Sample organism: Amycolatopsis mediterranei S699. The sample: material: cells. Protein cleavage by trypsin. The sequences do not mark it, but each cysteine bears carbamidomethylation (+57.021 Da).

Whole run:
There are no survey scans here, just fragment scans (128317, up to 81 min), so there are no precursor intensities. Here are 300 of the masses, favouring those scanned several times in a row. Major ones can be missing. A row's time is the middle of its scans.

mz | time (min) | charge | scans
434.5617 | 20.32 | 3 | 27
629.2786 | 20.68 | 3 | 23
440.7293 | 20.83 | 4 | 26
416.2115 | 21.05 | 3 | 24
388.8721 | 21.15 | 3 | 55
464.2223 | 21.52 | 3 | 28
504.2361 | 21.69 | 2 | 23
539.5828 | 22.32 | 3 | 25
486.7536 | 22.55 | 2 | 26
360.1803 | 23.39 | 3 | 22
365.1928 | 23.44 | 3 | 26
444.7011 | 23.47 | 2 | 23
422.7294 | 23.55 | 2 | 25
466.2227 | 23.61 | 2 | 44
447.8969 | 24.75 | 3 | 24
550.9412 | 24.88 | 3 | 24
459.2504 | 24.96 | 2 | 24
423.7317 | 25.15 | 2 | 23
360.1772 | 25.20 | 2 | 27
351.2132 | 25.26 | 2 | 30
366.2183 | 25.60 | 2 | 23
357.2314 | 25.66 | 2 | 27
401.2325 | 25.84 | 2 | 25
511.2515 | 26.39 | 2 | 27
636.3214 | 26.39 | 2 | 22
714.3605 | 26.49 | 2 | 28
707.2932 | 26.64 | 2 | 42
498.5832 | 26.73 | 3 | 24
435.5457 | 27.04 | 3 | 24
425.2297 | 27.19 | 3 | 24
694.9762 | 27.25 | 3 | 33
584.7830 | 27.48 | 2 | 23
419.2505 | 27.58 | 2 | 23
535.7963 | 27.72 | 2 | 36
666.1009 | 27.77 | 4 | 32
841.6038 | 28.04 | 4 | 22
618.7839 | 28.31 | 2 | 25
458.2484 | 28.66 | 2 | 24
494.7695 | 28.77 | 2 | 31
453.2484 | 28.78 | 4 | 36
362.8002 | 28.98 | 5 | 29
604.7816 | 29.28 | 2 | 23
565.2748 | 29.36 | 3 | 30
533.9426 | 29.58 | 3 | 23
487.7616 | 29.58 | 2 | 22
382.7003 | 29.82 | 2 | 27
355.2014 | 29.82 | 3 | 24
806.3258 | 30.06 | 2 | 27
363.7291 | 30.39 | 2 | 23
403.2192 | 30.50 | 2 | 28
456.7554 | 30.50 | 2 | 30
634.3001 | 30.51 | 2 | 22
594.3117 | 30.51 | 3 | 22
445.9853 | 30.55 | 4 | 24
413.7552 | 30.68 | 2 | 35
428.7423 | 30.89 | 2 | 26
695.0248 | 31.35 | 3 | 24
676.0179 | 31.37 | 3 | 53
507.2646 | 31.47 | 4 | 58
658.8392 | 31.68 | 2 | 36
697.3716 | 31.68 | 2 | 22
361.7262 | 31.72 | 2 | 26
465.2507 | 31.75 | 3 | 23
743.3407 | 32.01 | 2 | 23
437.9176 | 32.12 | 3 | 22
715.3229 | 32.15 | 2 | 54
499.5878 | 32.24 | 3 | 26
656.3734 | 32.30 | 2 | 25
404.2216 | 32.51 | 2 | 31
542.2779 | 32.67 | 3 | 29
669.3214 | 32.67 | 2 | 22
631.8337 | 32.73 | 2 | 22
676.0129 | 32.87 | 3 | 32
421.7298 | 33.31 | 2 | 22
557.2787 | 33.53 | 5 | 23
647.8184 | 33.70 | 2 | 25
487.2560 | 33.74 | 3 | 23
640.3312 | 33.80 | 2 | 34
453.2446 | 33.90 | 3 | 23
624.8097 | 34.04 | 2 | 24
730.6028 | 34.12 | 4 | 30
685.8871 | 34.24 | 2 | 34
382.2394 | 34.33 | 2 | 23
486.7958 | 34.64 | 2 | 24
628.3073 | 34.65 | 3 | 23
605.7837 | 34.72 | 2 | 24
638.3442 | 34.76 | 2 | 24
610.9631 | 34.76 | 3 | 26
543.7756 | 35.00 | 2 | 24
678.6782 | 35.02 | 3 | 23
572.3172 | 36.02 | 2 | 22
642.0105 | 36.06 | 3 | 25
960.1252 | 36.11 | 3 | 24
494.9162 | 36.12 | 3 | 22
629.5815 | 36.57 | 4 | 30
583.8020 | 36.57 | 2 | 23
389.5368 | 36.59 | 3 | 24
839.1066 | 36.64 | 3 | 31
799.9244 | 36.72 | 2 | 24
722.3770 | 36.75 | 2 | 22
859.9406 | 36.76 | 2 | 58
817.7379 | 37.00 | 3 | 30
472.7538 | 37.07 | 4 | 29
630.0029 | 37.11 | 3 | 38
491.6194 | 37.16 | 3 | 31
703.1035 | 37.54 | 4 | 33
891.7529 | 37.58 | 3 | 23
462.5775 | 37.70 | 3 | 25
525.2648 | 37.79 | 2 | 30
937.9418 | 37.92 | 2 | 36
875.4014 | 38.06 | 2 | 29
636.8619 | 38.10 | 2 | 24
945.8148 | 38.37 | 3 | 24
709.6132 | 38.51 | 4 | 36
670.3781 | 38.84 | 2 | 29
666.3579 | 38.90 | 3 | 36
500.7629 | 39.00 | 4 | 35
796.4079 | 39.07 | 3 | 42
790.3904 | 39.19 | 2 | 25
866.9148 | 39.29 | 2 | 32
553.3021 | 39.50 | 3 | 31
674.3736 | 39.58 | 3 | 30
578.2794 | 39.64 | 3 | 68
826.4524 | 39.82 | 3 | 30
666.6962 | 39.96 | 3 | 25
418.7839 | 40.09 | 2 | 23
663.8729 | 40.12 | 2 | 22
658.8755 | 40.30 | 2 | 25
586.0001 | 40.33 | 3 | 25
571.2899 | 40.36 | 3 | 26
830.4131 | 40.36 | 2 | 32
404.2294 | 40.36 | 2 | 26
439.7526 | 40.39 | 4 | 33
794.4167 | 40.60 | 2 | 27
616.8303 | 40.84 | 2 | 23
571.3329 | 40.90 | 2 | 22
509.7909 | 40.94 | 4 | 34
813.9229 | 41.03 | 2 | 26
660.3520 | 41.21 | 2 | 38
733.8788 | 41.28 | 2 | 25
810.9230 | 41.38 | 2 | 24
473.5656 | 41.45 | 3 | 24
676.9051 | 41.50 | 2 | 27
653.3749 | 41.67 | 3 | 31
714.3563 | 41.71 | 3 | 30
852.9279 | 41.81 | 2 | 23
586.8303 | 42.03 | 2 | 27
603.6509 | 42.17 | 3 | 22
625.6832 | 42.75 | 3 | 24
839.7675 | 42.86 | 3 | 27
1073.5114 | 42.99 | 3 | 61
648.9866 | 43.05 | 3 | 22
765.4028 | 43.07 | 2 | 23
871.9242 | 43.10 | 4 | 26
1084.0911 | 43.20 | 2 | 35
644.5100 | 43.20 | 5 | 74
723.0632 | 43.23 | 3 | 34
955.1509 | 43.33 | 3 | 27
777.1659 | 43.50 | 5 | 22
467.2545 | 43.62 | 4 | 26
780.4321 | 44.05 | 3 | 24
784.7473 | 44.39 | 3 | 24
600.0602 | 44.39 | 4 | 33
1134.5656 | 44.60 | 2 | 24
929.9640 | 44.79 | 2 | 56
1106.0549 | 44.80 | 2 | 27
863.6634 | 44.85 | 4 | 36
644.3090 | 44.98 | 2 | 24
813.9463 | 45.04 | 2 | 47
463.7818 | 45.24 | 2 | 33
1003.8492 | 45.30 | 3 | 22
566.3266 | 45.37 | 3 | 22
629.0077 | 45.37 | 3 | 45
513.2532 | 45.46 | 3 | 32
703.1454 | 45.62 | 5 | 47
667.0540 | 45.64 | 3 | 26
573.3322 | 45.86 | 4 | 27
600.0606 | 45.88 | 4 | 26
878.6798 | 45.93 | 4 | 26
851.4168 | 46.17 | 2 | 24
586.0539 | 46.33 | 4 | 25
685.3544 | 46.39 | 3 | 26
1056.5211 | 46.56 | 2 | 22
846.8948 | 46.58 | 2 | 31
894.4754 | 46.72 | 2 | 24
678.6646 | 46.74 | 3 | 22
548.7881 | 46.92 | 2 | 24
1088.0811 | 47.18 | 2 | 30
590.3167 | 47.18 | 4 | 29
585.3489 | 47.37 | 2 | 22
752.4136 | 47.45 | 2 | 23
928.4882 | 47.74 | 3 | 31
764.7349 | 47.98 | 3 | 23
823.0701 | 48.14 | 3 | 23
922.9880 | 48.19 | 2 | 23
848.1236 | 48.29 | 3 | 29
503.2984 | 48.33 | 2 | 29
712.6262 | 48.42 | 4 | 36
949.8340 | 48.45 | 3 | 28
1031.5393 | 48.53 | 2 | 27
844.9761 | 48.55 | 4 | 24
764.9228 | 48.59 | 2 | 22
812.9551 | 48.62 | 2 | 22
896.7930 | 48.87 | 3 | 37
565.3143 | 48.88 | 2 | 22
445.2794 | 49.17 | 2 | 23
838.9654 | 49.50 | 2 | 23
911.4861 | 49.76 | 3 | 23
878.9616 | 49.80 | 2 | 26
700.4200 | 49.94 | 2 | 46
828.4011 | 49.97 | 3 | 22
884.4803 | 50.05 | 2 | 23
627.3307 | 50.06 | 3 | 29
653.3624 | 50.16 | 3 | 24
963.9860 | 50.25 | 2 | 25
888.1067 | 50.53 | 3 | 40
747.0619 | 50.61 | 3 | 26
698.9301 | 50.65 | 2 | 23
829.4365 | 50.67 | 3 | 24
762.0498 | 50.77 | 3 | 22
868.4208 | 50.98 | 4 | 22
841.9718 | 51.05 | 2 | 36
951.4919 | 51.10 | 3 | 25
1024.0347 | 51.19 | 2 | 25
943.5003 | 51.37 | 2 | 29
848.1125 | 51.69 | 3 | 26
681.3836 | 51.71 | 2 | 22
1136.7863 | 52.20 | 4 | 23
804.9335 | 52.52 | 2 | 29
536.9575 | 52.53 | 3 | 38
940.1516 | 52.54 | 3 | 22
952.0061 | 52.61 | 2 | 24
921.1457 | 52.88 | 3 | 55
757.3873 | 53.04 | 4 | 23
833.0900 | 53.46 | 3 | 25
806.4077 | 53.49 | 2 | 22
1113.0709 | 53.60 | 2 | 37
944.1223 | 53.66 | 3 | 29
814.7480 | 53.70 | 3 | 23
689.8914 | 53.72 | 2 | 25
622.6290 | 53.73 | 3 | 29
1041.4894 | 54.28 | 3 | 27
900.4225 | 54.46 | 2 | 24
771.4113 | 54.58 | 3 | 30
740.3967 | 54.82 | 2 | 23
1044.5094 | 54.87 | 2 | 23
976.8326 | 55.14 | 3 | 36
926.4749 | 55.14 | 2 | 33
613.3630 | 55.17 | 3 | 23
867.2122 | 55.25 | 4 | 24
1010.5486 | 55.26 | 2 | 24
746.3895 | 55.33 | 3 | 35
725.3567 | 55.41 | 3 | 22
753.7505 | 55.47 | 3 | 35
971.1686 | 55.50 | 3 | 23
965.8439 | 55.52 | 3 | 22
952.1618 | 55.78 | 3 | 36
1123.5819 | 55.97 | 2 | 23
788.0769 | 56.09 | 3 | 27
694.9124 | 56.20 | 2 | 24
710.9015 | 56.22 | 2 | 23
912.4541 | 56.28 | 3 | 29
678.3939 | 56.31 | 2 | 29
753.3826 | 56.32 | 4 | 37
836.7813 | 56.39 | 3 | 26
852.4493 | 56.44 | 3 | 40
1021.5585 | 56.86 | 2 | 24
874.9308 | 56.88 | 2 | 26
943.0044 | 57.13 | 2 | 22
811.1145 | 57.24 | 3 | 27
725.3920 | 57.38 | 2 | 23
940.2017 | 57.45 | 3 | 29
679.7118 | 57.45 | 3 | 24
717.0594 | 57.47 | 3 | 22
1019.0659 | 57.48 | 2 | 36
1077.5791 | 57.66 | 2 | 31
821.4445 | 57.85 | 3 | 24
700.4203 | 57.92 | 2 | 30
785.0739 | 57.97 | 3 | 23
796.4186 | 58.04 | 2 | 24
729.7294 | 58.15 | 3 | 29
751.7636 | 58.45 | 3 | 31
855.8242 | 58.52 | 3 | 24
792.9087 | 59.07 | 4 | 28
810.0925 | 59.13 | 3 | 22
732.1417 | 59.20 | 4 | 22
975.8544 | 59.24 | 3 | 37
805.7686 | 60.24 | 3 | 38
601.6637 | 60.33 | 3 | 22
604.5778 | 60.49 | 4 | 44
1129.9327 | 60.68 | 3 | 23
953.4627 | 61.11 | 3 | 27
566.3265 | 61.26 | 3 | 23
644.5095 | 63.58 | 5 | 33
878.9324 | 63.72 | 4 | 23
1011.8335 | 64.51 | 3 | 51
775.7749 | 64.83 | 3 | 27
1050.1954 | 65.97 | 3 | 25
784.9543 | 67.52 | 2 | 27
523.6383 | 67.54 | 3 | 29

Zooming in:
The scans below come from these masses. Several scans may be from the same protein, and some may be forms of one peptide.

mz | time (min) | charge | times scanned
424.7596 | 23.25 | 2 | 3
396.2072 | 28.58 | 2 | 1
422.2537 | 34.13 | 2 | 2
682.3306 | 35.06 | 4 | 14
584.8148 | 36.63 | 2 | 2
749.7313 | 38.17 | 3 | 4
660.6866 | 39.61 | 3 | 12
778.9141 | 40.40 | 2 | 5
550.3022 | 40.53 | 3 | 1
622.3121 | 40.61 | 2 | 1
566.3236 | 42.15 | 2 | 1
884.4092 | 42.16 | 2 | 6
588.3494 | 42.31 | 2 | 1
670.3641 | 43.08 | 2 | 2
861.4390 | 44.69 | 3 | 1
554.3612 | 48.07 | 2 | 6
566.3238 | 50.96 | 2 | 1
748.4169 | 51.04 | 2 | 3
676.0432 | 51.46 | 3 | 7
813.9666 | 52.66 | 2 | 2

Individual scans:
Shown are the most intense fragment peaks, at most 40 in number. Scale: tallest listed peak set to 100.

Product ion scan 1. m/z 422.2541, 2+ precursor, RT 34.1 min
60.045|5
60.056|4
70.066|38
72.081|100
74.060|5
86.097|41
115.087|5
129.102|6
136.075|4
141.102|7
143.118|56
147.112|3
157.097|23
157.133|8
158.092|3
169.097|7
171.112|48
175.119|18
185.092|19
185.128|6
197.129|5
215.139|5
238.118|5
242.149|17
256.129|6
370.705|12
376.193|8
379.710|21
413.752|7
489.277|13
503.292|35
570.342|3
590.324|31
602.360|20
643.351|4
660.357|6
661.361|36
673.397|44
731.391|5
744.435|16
Fragment ions: 175.119 = y1; 503.292 = y4; 602.360 = y5; 673.397 = y6; 744.435 = y7; 171.112 = b2; 242.149 = b3; 158.092 = y1-NH3; 143.118 = a2; 60.045 = imm S; 72.081 = imm V; 86.097 = imm L/I
Top candidate: VAAVSQLR - 90%

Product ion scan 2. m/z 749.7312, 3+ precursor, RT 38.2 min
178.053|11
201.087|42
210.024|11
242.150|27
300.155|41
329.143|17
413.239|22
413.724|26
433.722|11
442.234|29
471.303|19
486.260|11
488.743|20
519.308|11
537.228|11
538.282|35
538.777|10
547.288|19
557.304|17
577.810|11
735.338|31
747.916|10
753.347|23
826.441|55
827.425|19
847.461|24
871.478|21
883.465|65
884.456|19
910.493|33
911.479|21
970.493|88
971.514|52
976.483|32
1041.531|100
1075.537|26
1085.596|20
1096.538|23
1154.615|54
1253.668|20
Fragment ions: 471.303 = y4; 826.441 = y7; 413.724 = y7++; 883.465 = y8; 442.234 = y8++; 970.493 = y9; 1041.531 = y10; 1154.615 = y11; 577.810 = y11++; 747.916 = y14++; 847.461 = y16++; 753.347 = b7; 433.722 = y8-NH3++; 537.228 = b5-NH3; 735.338 = b7-H2O; 976.483 = b9-H2O; 201.087 = AE internal; 242.150 = QL internal; 329.143 = AEQ internal
Top candidate: QPAEQAQLQVLASGPEEARPK - 99%

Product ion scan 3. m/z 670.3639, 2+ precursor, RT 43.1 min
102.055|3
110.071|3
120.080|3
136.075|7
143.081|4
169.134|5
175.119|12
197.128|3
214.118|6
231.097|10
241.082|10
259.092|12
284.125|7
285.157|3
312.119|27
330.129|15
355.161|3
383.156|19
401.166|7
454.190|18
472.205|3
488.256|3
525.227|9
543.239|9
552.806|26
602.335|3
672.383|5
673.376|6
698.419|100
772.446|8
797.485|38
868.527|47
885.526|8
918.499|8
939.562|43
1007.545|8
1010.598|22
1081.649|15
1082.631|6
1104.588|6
Fragment ions: 175.119 = y1; 698.419 = y6; 797.485 = y7; 868.527 = y8; 939.562 = y9; 1010.598 = y10; 259.092 = b2; 330.129 = b3; 401.166 = b4; 472.205 = b5; 543.239 = b6; 241.082 = b2-H2O; 312.119 = b3-H2O; 383.156 = b4-H2O; 454.190 = b5-H2O; 525.227 = b6-H2O; 102.055 = a1; 231.097 = a2; 143.081 = AA internal; 169.134 = VP-CO internal; 197.128 = VP internal; 214.118 = AAA internal; 285.157 = AAAA internal
Top candidate: EEAAAAVPAELLR - 99%

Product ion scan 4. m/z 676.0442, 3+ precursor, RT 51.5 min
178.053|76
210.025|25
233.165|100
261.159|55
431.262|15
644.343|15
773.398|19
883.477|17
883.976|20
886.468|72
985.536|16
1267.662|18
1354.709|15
Fragment ions: 644.343 = y6; 773.398 = y7; 886.468 = y8; 985.536 = y9; 1267.662 = y12; 1354.709 = y13; 883.477 = y18++; 261.159 = b2; 431.262 = b4; 233.165 = a2; 883.976 = y18++ iso1
Top candidate: FILGLGASGPQVIEGFHGVK - 90%

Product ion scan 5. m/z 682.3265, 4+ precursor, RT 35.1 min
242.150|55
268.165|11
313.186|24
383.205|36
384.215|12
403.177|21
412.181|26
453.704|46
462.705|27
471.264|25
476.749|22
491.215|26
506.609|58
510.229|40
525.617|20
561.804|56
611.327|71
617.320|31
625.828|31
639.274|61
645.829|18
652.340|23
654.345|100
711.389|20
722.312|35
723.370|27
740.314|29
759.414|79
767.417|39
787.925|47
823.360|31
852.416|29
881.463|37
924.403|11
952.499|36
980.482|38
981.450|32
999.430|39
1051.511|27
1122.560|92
Fragment ions: none made
Top candidate: no reliable match
Several fragments fit a peptide of similar m/z: LQAAQEAATSFAR (2+, m/z 682.35): 242.150 = b2; 313.186 = b3; 652.340 = y6; 852.416 = y8; 980.482 = y9; 1051.511 = y10; 1122.560 = y11

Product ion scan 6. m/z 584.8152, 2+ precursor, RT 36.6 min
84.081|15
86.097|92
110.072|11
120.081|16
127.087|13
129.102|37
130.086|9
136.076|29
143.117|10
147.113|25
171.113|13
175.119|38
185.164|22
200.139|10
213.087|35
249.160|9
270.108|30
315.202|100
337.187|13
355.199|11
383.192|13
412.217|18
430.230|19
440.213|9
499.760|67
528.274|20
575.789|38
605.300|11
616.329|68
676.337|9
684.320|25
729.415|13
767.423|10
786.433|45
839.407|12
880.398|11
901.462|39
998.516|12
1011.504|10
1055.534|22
Fragment ions: 147.113 = y1; 315.202 = y3; 430.230 = y4; 616.329 = y6; 729.415 = y7; 786.433 = y8; 901.462 = y9; 998.516 = y10; 499.760 = y10++; 1055.534 = y11; 528.274 = y11++; 171.113 = b2; 383.192 = b4; 440.213 = b5; 129.102 = y1-H2O; 130.086 = y1-NH3; 200.139 = y2-H2O; 412.217 = y4-H2O; 143.117 = a2; 355.199 = a4; 213.087 = PD internal; 270.108 = GPD internal; 84.081 = imm K-NH3; 86.097 = imm L/I
Top candidate: LGPDGISVDPAK - 99%

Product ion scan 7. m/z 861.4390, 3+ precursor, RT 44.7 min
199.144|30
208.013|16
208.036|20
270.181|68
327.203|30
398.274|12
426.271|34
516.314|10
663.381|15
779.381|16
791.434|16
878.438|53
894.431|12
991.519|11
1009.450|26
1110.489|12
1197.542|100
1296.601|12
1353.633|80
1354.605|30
Fragment ions: none made
Top candidate: unidentified

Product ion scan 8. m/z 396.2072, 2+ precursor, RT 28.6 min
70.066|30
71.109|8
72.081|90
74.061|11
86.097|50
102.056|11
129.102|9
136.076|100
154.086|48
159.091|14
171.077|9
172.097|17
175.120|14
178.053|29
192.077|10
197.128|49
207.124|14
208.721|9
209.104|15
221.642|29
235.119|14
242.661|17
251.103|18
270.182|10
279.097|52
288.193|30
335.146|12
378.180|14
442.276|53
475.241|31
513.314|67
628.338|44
Fragment ions: 175.120 = y1; 442.276 = y4; 221.642 = y4++; 513.314 = y5; 628.338 = y6; 279.097 = b2; 251.103 = a2; 70.066 = imm P; 86.097 = imm L/I; 136.076 = imm Y
Top candidate: YDAPLGR - 98%

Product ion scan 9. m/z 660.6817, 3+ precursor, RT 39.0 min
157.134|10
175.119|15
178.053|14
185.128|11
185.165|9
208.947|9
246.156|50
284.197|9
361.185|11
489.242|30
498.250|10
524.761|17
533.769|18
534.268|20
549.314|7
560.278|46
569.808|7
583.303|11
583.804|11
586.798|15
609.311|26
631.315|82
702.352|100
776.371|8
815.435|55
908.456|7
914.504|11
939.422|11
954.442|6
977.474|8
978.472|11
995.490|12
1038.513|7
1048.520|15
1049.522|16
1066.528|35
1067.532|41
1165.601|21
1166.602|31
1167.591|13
Fragment ions: 175.119 = y1; 246.156 = y2; 361.185 = y3; 489.242 = y4; 560.278 = y5; 631.315 = y6; 702.352 = y7; 815.435 = y8; 914.504 = y9; 284.197 = b3; 549.314 = b6; 908.456 = b11; 995.490 = b12; 498.250 = b12++; 1066.528 = b13; 533.769 = b13++; 1165.601 = b14; 583.303 = b14++; 776.371 = y17-NH3++; 977.474 = b12-H2O; 1048.520 = b13-H2O; 524.761 = b13-H2O++; 157.134 = LA-CO internal; 185.128 = LA internal; 534.268 = b13++ iso1; 583.804 = b14++ iso1; 1049.522 = b13-H2O iso1; 1067.532 = b13 iso1
Top candidate: LGLAGHSTGGGSAVLAAAQDAR - 99%

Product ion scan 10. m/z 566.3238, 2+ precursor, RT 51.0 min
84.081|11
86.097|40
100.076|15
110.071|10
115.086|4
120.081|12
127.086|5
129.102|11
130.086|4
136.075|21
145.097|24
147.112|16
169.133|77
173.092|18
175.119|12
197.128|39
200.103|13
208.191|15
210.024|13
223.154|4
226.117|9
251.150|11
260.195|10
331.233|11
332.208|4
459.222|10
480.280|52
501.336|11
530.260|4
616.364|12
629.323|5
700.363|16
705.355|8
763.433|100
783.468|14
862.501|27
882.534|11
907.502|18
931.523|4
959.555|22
Fragment ions: 147.112 = y1; 260.195 = y2; 331.233 = y3; 501.336 = y5; 616.364 = y6; 763.433 = y7; 862.501 = y8; 959.555 = y9; 480.280 = y9++; 173.092 = b2; 129.102 = y1-H2O; 130.086 = y1-NH3; 145.097 = a2; 169.133 = PV-CO internal; 197.128 = PV internal; 459.222 = PVFD internal; 530.260 = PVFDA internal; 629.323 = PVFDAV internal; 84.081 = imm K-NH3; 86.097 = imm L/I; 120.081 = imm F
Top candidate: ATPVFDAVAIK - 99%

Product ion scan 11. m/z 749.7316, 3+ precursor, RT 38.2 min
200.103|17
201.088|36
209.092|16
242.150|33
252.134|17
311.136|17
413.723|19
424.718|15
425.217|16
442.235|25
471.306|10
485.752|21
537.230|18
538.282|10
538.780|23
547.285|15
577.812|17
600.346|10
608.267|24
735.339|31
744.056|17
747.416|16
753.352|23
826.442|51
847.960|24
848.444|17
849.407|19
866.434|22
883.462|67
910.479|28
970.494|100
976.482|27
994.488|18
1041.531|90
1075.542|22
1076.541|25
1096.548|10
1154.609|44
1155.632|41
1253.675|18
Same precursor as scan 2 and at about the same time. The peaks in common include scan 2's y7, y7++, y8, y8++, y9, y10, y11 and y11++.
Fragment ions: 471.306 = y4; 600.346 = y5; 826.442 = y7; 413.723 = y7++; 883.462 = y8; 442.235 = y8++; 970.494 = y9; 485.752 = y9++; 1041.531 = y10; 1154.609 = y11; 577.812 = y11++; 1253.675 = y12; 753.352 = b7; 866.434 = b8; 994.488 = b9; 209.092 = b2-NH3; 537.230 = b5-NH3; 608.267 = b6-NH3; 735.339 = b7-H2O; 849.407 = b8-NH3; 976.482 = b9-H2O; 1075.542 = b10-H2O; 1076.541 = b10-NH3; 744.056 = precursor-NH3+++; 200.103 = QA internal; 201.088 = AE internal; 242.150 = QL internal
Top candidate: QPAEQAQLQVLASGPEEARPK - 99%

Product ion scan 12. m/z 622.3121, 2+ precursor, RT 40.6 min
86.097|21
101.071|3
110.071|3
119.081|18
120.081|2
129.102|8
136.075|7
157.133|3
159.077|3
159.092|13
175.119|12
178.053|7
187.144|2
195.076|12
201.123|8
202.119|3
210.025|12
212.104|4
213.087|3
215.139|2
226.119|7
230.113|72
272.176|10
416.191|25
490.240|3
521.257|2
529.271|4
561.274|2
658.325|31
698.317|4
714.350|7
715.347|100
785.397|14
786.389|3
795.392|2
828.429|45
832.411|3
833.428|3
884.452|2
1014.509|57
Fragment ions: 175.119 = y1; 490.240 = y5; 561.274 = y6; 658.325 = y7; 715.347 = y8; 828.429 = y9; 1014.509 = y10; 230.113 = b2; 416.191 = b3; 529.271 = b4; 698.317 = y8-NH3; 212.104 = b2-H2O; 213.087 = b2-NH3; 202.119 = a2; 226.119 = GPA internal; 86.097 = imm L/I; 101.071 = imm Q; 159.092 = imm W
Top candidate: TQWLGPAGNGSR - 99%

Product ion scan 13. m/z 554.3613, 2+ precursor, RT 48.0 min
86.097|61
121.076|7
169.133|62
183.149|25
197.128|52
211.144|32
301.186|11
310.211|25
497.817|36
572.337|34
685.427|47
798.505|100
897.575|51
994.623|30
Fragment ions: 301.186 = y3; 572.337 = y6; 685.427 = y7; 798.505 = y8; 897.575 = y9; 994.623 = y10; 497.817 = y10++; 211.144 = b2; 310.211 = b3; 183.149 = a2; 169.133 = PV-CO internal; 197.128 = PV internal; 86.097 = imm L/I
Top candidate: IPVLLASIGPK - 99%

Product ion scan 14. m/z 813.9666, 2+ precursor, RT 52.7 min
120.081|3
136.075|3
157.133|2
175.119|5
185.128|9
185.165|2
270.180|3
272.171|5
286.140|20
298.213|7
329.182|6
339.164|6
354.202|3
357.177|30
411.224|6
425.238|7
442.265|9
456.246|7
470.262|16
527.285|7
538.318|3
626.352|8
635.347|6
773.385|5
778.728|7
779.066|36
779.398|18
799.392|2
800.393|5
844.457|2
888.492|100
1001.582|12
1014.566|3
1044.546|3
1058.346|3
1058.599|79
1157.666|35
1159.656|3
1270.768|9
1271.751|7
Fragment ions: 175.119 = y1; 272.171 = y2; 635.347 = y5; 888.492 = y8; 1001.582 = y9; 1058.599 = y10; 1157.666 = y11; 286.140 = b3; 357.177 = b4; 470.262 = b5; 626.352 = b7; 339.164 = b4-H2O; 329.182 = a4; 442.265 = a5; 157.133 = LA-CO internal; 185.128 = LA internal; 270.180 = LVG internal; 298.213 = LAL internal; 136.075 = imm Y
Top candidate: GDLALVGLPGVVYTPR - 99%

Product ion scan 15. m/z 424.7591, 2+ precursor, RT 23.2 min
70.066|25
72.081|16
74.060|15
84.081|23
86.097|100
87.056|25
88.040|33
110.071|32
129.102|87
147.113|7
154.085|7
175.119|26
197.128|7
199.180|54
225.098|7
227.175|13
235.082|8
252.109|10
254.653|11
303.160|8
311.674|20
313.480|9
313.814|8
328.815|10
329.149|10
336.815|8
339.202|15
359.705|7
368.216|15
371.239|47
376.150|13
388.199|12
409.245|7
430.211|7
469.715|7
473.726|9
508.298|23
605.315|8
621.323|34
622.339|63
Fragment ions: 175.119 = y1; 371.239 = y3; 508.298 = y4; 254.653 = y4++; 622.339 = y5; 311.674 = y5++; 368.216 = y6++; 227.175 = b2; 605.315 = y5-NH3; 303.160 = y5-NH3++; 359.705 = y6-NH3++; 199.180 = a2; 197.128 = PV internal; 252.109 = NH internal; 70.066 = imm P; 72.081 = imm V; 86.097 = imm L/I; 87.056 = imm N; 110.071 = imm H
Top candidate: LINHPVR - 99%

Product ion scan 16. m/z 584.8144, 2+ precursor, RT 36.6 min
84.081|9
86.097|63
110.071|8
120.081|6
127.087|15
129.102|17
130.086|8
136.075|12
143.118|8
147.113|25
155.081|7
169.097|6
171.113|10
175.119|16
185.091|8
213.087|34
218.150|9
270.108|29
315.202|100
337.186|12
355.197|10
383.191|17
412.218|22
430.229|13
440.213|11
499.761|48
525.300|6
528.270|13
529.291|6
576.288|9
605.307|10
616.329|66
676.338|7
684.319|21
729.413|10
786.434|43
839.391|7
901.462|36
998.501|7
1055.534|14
Same precursor as scan 6 and at about the same time. Recurring here: scan 6's y4, y6, y7, y8, y9, y10++, y11 and y11++.
Fragment ions: 147.113 = y1; 218.150 = y2; 315.202 = y3; 430.229 = y4; 529.291 = y5; 616.329 = y6; 729.413 = y7; 786.434 = y8; 901.462 = y9; 499.761 = y10++; 1055.534 = y11; 528.270 = y11++; 171.113 = b2; 383.191 = b4; 440.213 = b5; 129.102 = y1-H2O; 130.086 = y1-NH3; 412.218 = y4-H2O; 143.118 = a2; 355.197 = a4; 127.087 = GP-CO internal; 155.081 = GP internal; 169.097 = PA internal; 185.091 = PD-CO internal; 213.087 = PD internal; 270.108 = GPD internal; 84.081 = imm K-NH3; 86.097 = imm L/I
Top candidate: LGPDGISVDPAK - 99%

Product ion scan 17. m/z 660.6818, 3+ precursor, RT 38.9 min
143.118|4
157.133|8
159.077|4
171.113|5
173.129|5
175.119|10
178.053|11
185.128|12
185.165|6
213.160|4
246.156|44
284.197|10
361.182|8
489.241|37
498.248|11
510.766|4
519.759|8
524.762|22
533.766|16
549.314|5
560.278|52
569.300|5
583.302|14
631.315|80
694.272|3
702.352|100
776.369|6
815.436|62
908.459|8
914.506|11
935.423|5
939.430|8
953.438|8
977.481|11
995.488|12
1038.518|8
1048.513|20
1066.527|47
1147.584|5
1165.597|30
Same precursor as scan 9 and at about the same time. Shared peaks include that scan's y2, y3, y4, y5, y6, y7, y8 and y9.
Fragment ions: 175.119 = y1; 246.156 = y2; 361.182 = y3; 489.241 = y4; 560.278 = y5; 631.315 = y6; 702.352 = y7; 815.436 = y8; 914.506 = y9; 171.113 = b2; 284.197 = b3; 549.314 = b6; 908.459 = b11; 995.488 = b12; 498.248 = b12++; 1066.527 = b13; 533.766 = b13++; 1165.597 = b14; 583.302 = b14++; 977.481 = b12-H2O; 1048.513 = b13-H2O; 524.762 = b13-H2O++; 1147.584 = b14-H2O; 143.118 = a2; 157.133 = LA-CO internal; 159.077 = TG internal; 185.128 = LA internal; 185.165 = VL-CO internal; 213.160 = VL internal
Top candidate: LGLAGHSTGGGSAVLAAAQDAR - 99%

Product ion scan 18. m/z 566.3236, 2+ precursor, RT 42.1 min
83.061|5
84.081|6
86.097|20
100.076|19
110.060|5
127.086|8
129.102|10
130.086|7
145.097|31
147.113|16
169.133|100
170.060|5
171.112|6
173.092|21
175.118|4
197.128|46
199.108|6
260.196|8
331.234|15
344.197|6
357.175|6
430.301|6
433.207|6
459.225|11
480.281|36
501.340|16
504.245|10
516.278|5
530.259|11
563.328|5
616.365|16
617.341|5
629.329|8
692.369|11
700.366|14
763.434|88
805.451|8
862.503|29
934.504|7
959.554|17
Same precursor as scan 10, but 9 min earlier. The peaks in common include that scan's y2, y3, y5, y6, y7, y8, y9 and y9++.
Fragment ions: 147.113 = y1; 260.196 = y2; 331.234 = y3; 430.301 = y4; 501.340 = y5; 616.365 = y6; 763.434 = y7; 862.503 = y8; 959.554 = y9; 480.281 = y9++; 173.092 = b2; 516.278 = b5; 129.102 = y1-H2O; 130.086 = y1-NH3; 145.097 = a2; 169.133 = PV-CO internal; 171.112 = AV internal; 197.128 = PV internal; 199.108 = TP internal; 344.197 = PVF internal; 357.175 = DAVA internal; 433.207 = VFDA internal; 459.225 = PVFD internal; 530.259 = PVFDA internal; 629.329 = PVFDAV internal; 84.081 = imm K-NH3; 86.097 = imm L/I
Top candidate: ATPVFDAVAIK - 99%

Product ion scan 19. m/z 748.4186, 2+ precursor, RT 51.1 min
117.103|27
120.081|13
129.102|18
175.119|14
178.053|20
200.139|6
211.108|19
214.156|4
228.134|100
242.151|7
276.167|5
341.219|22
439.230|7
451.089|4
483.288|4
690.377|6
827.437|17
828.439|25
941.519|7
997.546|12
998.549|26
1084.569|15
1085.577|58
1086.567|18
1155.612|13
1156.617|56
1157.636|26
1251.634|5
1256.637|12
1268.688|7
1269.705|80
Fragment ions: 175.119 = y1; 276.167 = y2; 439.230 = y3; 827.437 = y6; 997.546 = y8; 1084.569 = y9; 1155.612 = y10; 1268.688 = y11; 228.134 = b2; 341.219 = b3; 690.377 = y12-NH3++; 211.108 = b2-NH3; 200.139 = a2; 120.081 = imm F
Top candidate: VQLASGIFQIYTR - 99%

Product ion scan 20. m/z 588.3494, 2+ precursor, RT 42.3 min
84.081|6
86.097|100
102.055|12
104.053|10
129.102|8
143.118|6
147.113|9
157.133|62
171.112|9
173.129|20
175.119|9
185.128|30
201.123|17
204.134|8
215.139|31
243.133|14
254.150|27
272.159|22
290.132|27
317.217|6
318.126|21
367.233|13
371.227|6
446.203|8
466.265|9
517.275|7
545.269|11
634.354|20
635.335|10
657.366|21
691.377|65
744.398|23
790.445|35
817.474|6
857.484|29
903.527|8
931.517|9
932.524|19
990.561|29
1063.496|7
Fragment ions: 147.113 = y1; 466.265 = y4; 634.354 = y6; 691.377 = y7; 790.445 = y8; 903.527 = y9; 990.561 = y10; 185.128 = b2; 272.159 = b3; 129.102 = y1-H2O; 254.150 = b3-H2O; 367.233 = b4-H2O; 157.133 = a2; 173.129 = IS-CO internal; 201.123 = IS internal; 84.081 = imm K-NH3; 86.097 = imm L/I
Top candidate: AISLVGPAGYVK via the M+1 peak - 99%

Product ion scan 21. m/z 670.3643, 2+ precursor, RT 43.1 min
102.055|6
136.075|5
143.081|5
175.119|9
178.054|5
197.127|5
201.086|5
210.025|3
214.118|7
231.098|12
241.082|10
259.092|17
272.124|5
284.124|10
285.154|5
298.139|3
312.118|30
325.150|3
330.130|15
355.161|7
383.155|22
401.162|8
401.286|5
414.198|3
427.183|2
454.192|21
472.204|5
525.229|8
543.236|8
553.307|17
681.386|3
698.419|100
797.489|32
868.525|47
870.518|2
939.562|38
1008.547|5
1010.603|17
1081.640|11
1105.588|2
The same precursor as scan 3 and at about the same time. Shared peaks include scan 3's b5, b6, y1, y6, y7, y8, y9 and y10.
Fragment ions: 175.119 = y1; 401.286 = y3; 698.419 = y6; 797.489 = y7; 868.525 = y8; 939.562 = y9; 1010.603 = y10; 1081.640 = y11; 259.092 = b2; 330.130 = b3; 401.162 = b4; 472.204 = b5; 543.236 = b6; 241.082 = b2-H2O; 312.118 = b3-H2O; 383.155 = b4-H2O; 454.192 = b5-H2O; 525.229 = b6-H2O; 102.055 = a1; 231.098 = a2; 143.081 = AA internal; 197.127 = VP internal; 201.086 = EA internal; 214.118 = AAA internal; 272.124 = EAA internal; 285.154 = AAAA internal; 298.139 = PAE internal
Top candidate: EEAAAAVPAELLR - 99%

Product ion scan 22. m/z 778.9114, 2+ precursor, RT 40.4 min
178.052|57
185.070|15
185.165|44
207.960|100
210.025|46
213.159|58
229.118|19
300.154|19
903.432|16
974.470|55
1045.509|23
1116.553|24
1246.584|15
Fragment ions: 903.432 = y9; 974.470 = y10; 1045.509 = y11; 1116.553 = y12; 213.159 = b2; 185.165 = a2; 229.118 = VE internal; 300.154 = VEA internal
Top candidate: LVVEAAAEDVDVAGAK - 90%

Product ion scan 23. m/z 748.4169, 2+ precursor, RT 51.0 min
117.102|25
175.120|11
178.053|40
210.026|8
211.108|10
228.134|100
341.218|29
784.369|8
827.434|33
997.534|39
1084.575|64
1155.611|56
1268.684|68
The same precursor as scan 19 and at about the same time. The peaks in common include that scan's b2, b3, y1, y6, y8, y9, y10 and y11.
Fragment ions: 175.120 = y1; 827.434 = y6; 997.534 = y8; 1084.575 = y9; 1155.611 = y10; 1268.684 = y11; 228.134 = b2; 341.218 = b3; 211.108 = b2-NH3
Top candidate: VQLASGIFQIYTR - 99%

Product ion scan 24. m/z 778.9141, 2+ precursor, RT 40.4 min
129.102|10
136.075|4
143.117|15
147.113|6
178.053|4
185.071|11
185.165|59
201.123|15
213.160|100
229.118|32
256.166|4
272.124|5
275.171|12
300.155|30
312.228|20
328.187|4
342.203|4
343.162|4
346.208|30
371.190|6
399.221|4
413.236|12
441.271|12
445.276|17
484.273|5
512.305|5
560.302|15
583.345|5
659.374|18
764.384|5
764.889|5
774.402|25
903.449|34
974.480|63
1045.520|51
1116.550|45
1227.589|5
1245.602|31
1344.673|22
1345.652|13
Same precursor as scan 22 and at about the same time. The peaks in common include that scan's b2, y9, y10, y11 and y12.
Fragment ions: 147.113 = y1; 275.171 = y3; 346.208 = y4; 445.276 = y5; 560.302 = y6; 659.374 = y7; 774.402 = y8; 903.449 = y9; 974.480 = y10; 1045.520 = y11; 1116.550 = y12; 1245.602 = y13; 1344.673 = y14; 213.160 = b2; 312.228 = b3; 441.271 = b4; 512.305 = b5; 583.345 = b6; 129.102 = y1-H2O; 201.123 = y2-NH3; 1227.589 = y13-H2O; 185.165 = a2; 229.118 = VE internal; 272.124 = EAA internal; 300.155 = VEA internal; 328.187 = VVE internal; 343.162 = EAAA internal; 371.190 = VEAA internal
Top candidate: LVVEAAAEDVDVAGAK - 99%

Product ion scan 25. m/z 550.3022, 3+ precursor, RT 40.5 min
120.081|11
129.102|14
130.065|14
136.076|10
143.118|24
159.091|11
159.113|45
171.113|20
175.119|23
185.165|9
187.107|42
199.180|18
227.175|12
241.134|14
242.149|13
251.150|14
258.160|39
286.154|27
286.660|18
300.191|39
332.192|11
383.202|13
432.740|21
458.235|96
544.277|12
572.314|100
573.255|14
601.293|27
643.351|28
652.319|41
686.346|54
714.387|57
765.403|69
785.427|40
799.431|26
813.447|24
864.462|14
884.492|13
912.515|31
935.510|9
Fragment ions: 175.119 = y1; 572.314 = y5; 286.660 = y5++; 643.351 = y6; 714.387 = y7; 785.427 = y8; 884.492 = y9; 251.150 = b2; 652.319 = b6; 765.403 = b7; 383.202 = b7++; 864.462 = b8; 432.740 = b8++; 935.510 = b9; 286.154 = y2-NH3; 458.235 = y4-NH3; 143.118 = GI-CO internal; 171.113 = GI internal; 242.149 = VAA internal; 159.091 = imm W
Top candidate: HLASWGIVAAAPATQR - 99%

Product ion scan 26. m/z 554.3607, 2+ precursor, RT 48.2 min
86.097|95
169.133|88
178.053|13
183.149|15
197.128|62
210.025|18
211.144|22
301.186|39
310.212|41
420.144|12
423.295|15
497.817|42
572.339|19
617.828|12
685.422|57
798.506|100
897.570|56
Same precursor as scan 13 and at about the same time. Recurring here: that scan's b2, b3, y3, y6, y7, y8, y9 and y10++.
Fragment ions: 301.186 = y3; 572.339 = y6; 685.422 = y7; 798.506 = y8; 897.570 = y9; 497.817 = y10++; 211.144 = b2; 310.212 = b3; 423.295 = b4; 183.149 = a2; 169.133 = PV-CO internal; 197.128 = PV internal; 86.097 = imm L/I
Top candidate: IPVLLASIGPK - 99%

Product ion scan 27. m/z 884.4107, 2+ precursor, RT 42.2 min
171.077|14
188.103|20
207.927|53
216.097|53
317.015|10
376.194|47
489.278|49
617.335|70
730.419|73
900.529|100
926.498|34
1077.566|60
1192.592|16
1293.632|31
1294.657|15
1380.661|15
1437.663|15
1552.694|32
Fragment ions: none made
Top candidate: not identified

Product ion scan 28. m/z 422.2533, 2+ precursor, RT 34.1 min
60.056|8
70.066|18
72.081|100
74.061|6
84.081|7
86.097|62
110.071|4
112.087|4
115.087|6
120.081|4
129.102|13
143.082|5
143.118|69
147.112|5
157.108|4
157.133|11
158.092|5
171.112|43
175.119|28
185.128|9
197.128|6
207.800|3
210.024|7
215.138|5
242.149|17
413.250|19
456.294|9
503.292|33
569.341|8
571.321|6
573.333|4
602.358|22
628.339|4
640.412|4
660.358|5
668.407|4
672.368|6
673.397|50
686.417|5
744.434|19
Same precursor as scan 1 and at about the same time. The peaks in common include that scan's b2, b3, y1, y4, y5, y6 and y7.
Fragment ions: 175.119 = y1; 503.292 = y4; 602.358 = y5; 673.397 = y6; 744.434 = y7; 171.112 = b2; 242.149 = b3; 157.108 = y1-H2O; 158.092 = y1-NH3; 143.118 = a2; 413.250 = precursor-H2O++; 115.087 = AA-CO internal; 143.082 = AA internal; 72.081 = imm V; 86.097 = imm L/I; 112.087 = imm R-NH3
Top candidate: VAAVSQLR - 90%

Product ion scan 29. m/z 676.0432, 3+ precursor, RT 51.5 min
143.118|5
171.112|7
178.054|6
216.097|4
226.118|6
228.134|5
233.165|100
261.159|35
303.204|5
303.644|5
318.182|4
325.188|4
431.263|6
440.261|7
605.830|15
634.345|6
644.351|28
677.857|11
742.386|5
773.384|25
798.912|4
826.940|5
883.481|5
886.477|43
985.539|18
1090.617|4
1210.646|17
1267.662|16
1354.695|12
The same precursor as scan 4 and at about the same time. Shared peaks include scan 4's b4, y6, y7, y8, y9, y12, y13 and y18++.
Fragment ions: 303.204 = y3; 440.261 = y4; 644.351 = y6; 773.384 = y7; 886.477 = y8; 985.539 = y9; 1210.646 = y11; 605.830 = y11++; 1267.662 = y12; 634.345 = y12++; 1354.695 = y13; 677.857 = y13++; 826.940 = y17++; 883.481 = y18++; 261.159 = b2; 431.263 = b4; 233.165 = a2; 143.118 = LG-CO internal; 171.112 = LG internal; 216.097 = GAS internal; 226.118 = PQ internal; 228.134 = QV internal; 325.188 = PQV internal
Top candidate: FILGLGASGPQVIEGFHGVK - 99%

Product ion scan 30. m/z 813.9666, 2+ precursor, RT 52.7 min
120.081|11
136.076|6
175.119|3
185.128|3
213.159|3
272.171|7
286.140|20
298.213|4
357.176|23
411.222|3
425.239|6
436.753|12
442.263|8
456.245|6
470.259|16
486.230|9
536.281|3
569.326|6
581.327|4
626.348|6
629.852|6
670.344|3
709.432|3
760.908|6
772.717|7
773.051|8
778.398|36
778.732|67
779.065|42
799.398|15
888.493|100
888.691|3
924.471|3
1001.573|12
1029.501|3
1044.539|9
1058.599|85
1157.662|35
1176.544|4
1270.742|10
Same precursor as scan 14 and at about the same time. Shared peaks include scan 14's b5, b7, y1, y2, y8, y9, y10 and y11.
Fragment ions: 175.119 = y1; 272.171 = y2; 536.281 = y4; 888.493 = y8; 1001.573 = y9; 1058.599 = y10; 1157.662 = y11; 1270.742 = y12; 286.140 = b3; 357.176 = b4; 470.259 = b5; 569.326 = b6; 626.348 = b7; 442.263 = a5; 185.128 = LA internal; 213.159 = LV internal; 298.213 = LAL internal; 136.076 = imm Y
Top candidate: GDLALVGLPGVVYTPR - 99%

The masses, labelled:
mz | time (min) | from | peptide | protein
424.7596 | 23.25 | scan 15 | LINHPVR | Oxidoreductase (A0A9R0NVR0)
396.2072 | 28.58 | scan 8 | YDAPLGR | Oxidoreductase (A0A9R0NVR0)
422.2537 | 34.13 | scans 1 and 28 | VAAVSQLR | Oxidoreductase (A0A9R0NVR0)
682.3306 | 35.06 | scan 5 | no label | -
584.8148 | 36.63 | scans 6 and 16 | LGPDGISVDPAK | PET hydrolase/cutinase-like domain-containing protein (A0A9R0NRD4)
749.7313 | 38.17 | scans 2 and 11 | QPAEQAQLQVLASGPEEARPK | 3-hydroxyisobutyrate dehydrogenase (A0A9R0U7Y8)
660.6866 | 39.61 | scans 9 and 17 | LGLAGHSTGGGSAVLAAAQDAR | PET hydrolase/cutinase-like domain-containing protein (A0A9R0NRD4)
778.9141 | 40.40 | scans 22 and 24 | LVVEAAAEDVDVAGAK | 3-hydroxyisobutyrate dehydrogenase (A0A9R0U7Y8)
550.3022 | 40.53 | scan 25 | HLASWGIVAAAPATQR | PET hydrolase/cutinase-like domain-containing protein (A0A9R0NRD4)
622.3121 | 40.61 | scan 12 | TQWLGPAGNGSR | 3-hydroxyisobutyrate dehydrogenase (A0A9R0U7Y8)
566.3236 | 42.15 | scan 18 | ATPVFDAVAIK | 3-hydroxyisobutyrate dehydrogenase (A0A9R0U7Y8)
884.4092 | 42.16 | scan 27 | no label | -
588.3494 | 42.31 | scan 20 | AISLVGPAGYVK via the M+1 peak | Oxidoreductase (A0A9R0NVR0)
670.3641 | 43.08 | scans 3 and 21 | EEAAAAVPAELLR | Oxidoreductase (A0A9R0NVR0)
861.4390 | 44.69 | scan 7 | no label | -
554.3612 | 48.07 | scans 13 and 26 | IPVLLASIGPK | Oxidoreductase (A0A9R0NVR0)
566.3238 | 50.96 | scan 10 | ATPVFDAVAIK | 3-hydroxyisobutyrate dehydrogenase (A0A9R0U7Y8)
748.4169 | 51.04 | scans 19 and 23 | VQLASGIFQIYTR | Oxidoreductase (A0A9R0NVR0)
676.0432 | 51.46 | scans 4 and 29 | FILGLGASGPQVIEGFHGVK | Oxidoreductase (A0A9R0NVR0)
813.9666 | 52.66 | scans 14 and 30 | GDLALVGLPGVVYTPR | PET hydrolase/cutinase-like domain-containing protein (A0A9R0NRD4)

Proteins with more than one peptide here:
- Scans 1, 3, 4, 8, 13, 15, 19, 20, 21, 23, 26, 28 and 29: 8 peptides of Oxidoreductase (RAM_15125, A0A9R0NVR0). These scans cover residues 55-67, 87-113, 155-161, 164-174, 284-308 and 335-342 of its 346 residues.
- Scans 2, 10, 11, 12, 18, 22 and 24: 4 peptides of 3-hydroxyisobutyrate dehydrogenase (RAM_13780, A0A9R0U7Y8). These scans cover residues 109-152 and 226-241 of its 271 residues.
- Scans 6, 9, 14, 16, 17, 25 and 30: 4 peptides of PET hydrolase/cutinase-like domain-containing protein (RAM_03750, A0A9R0NRD4). These scans cover residues 23-38, 65-80 and 105-138 of its 274 residues.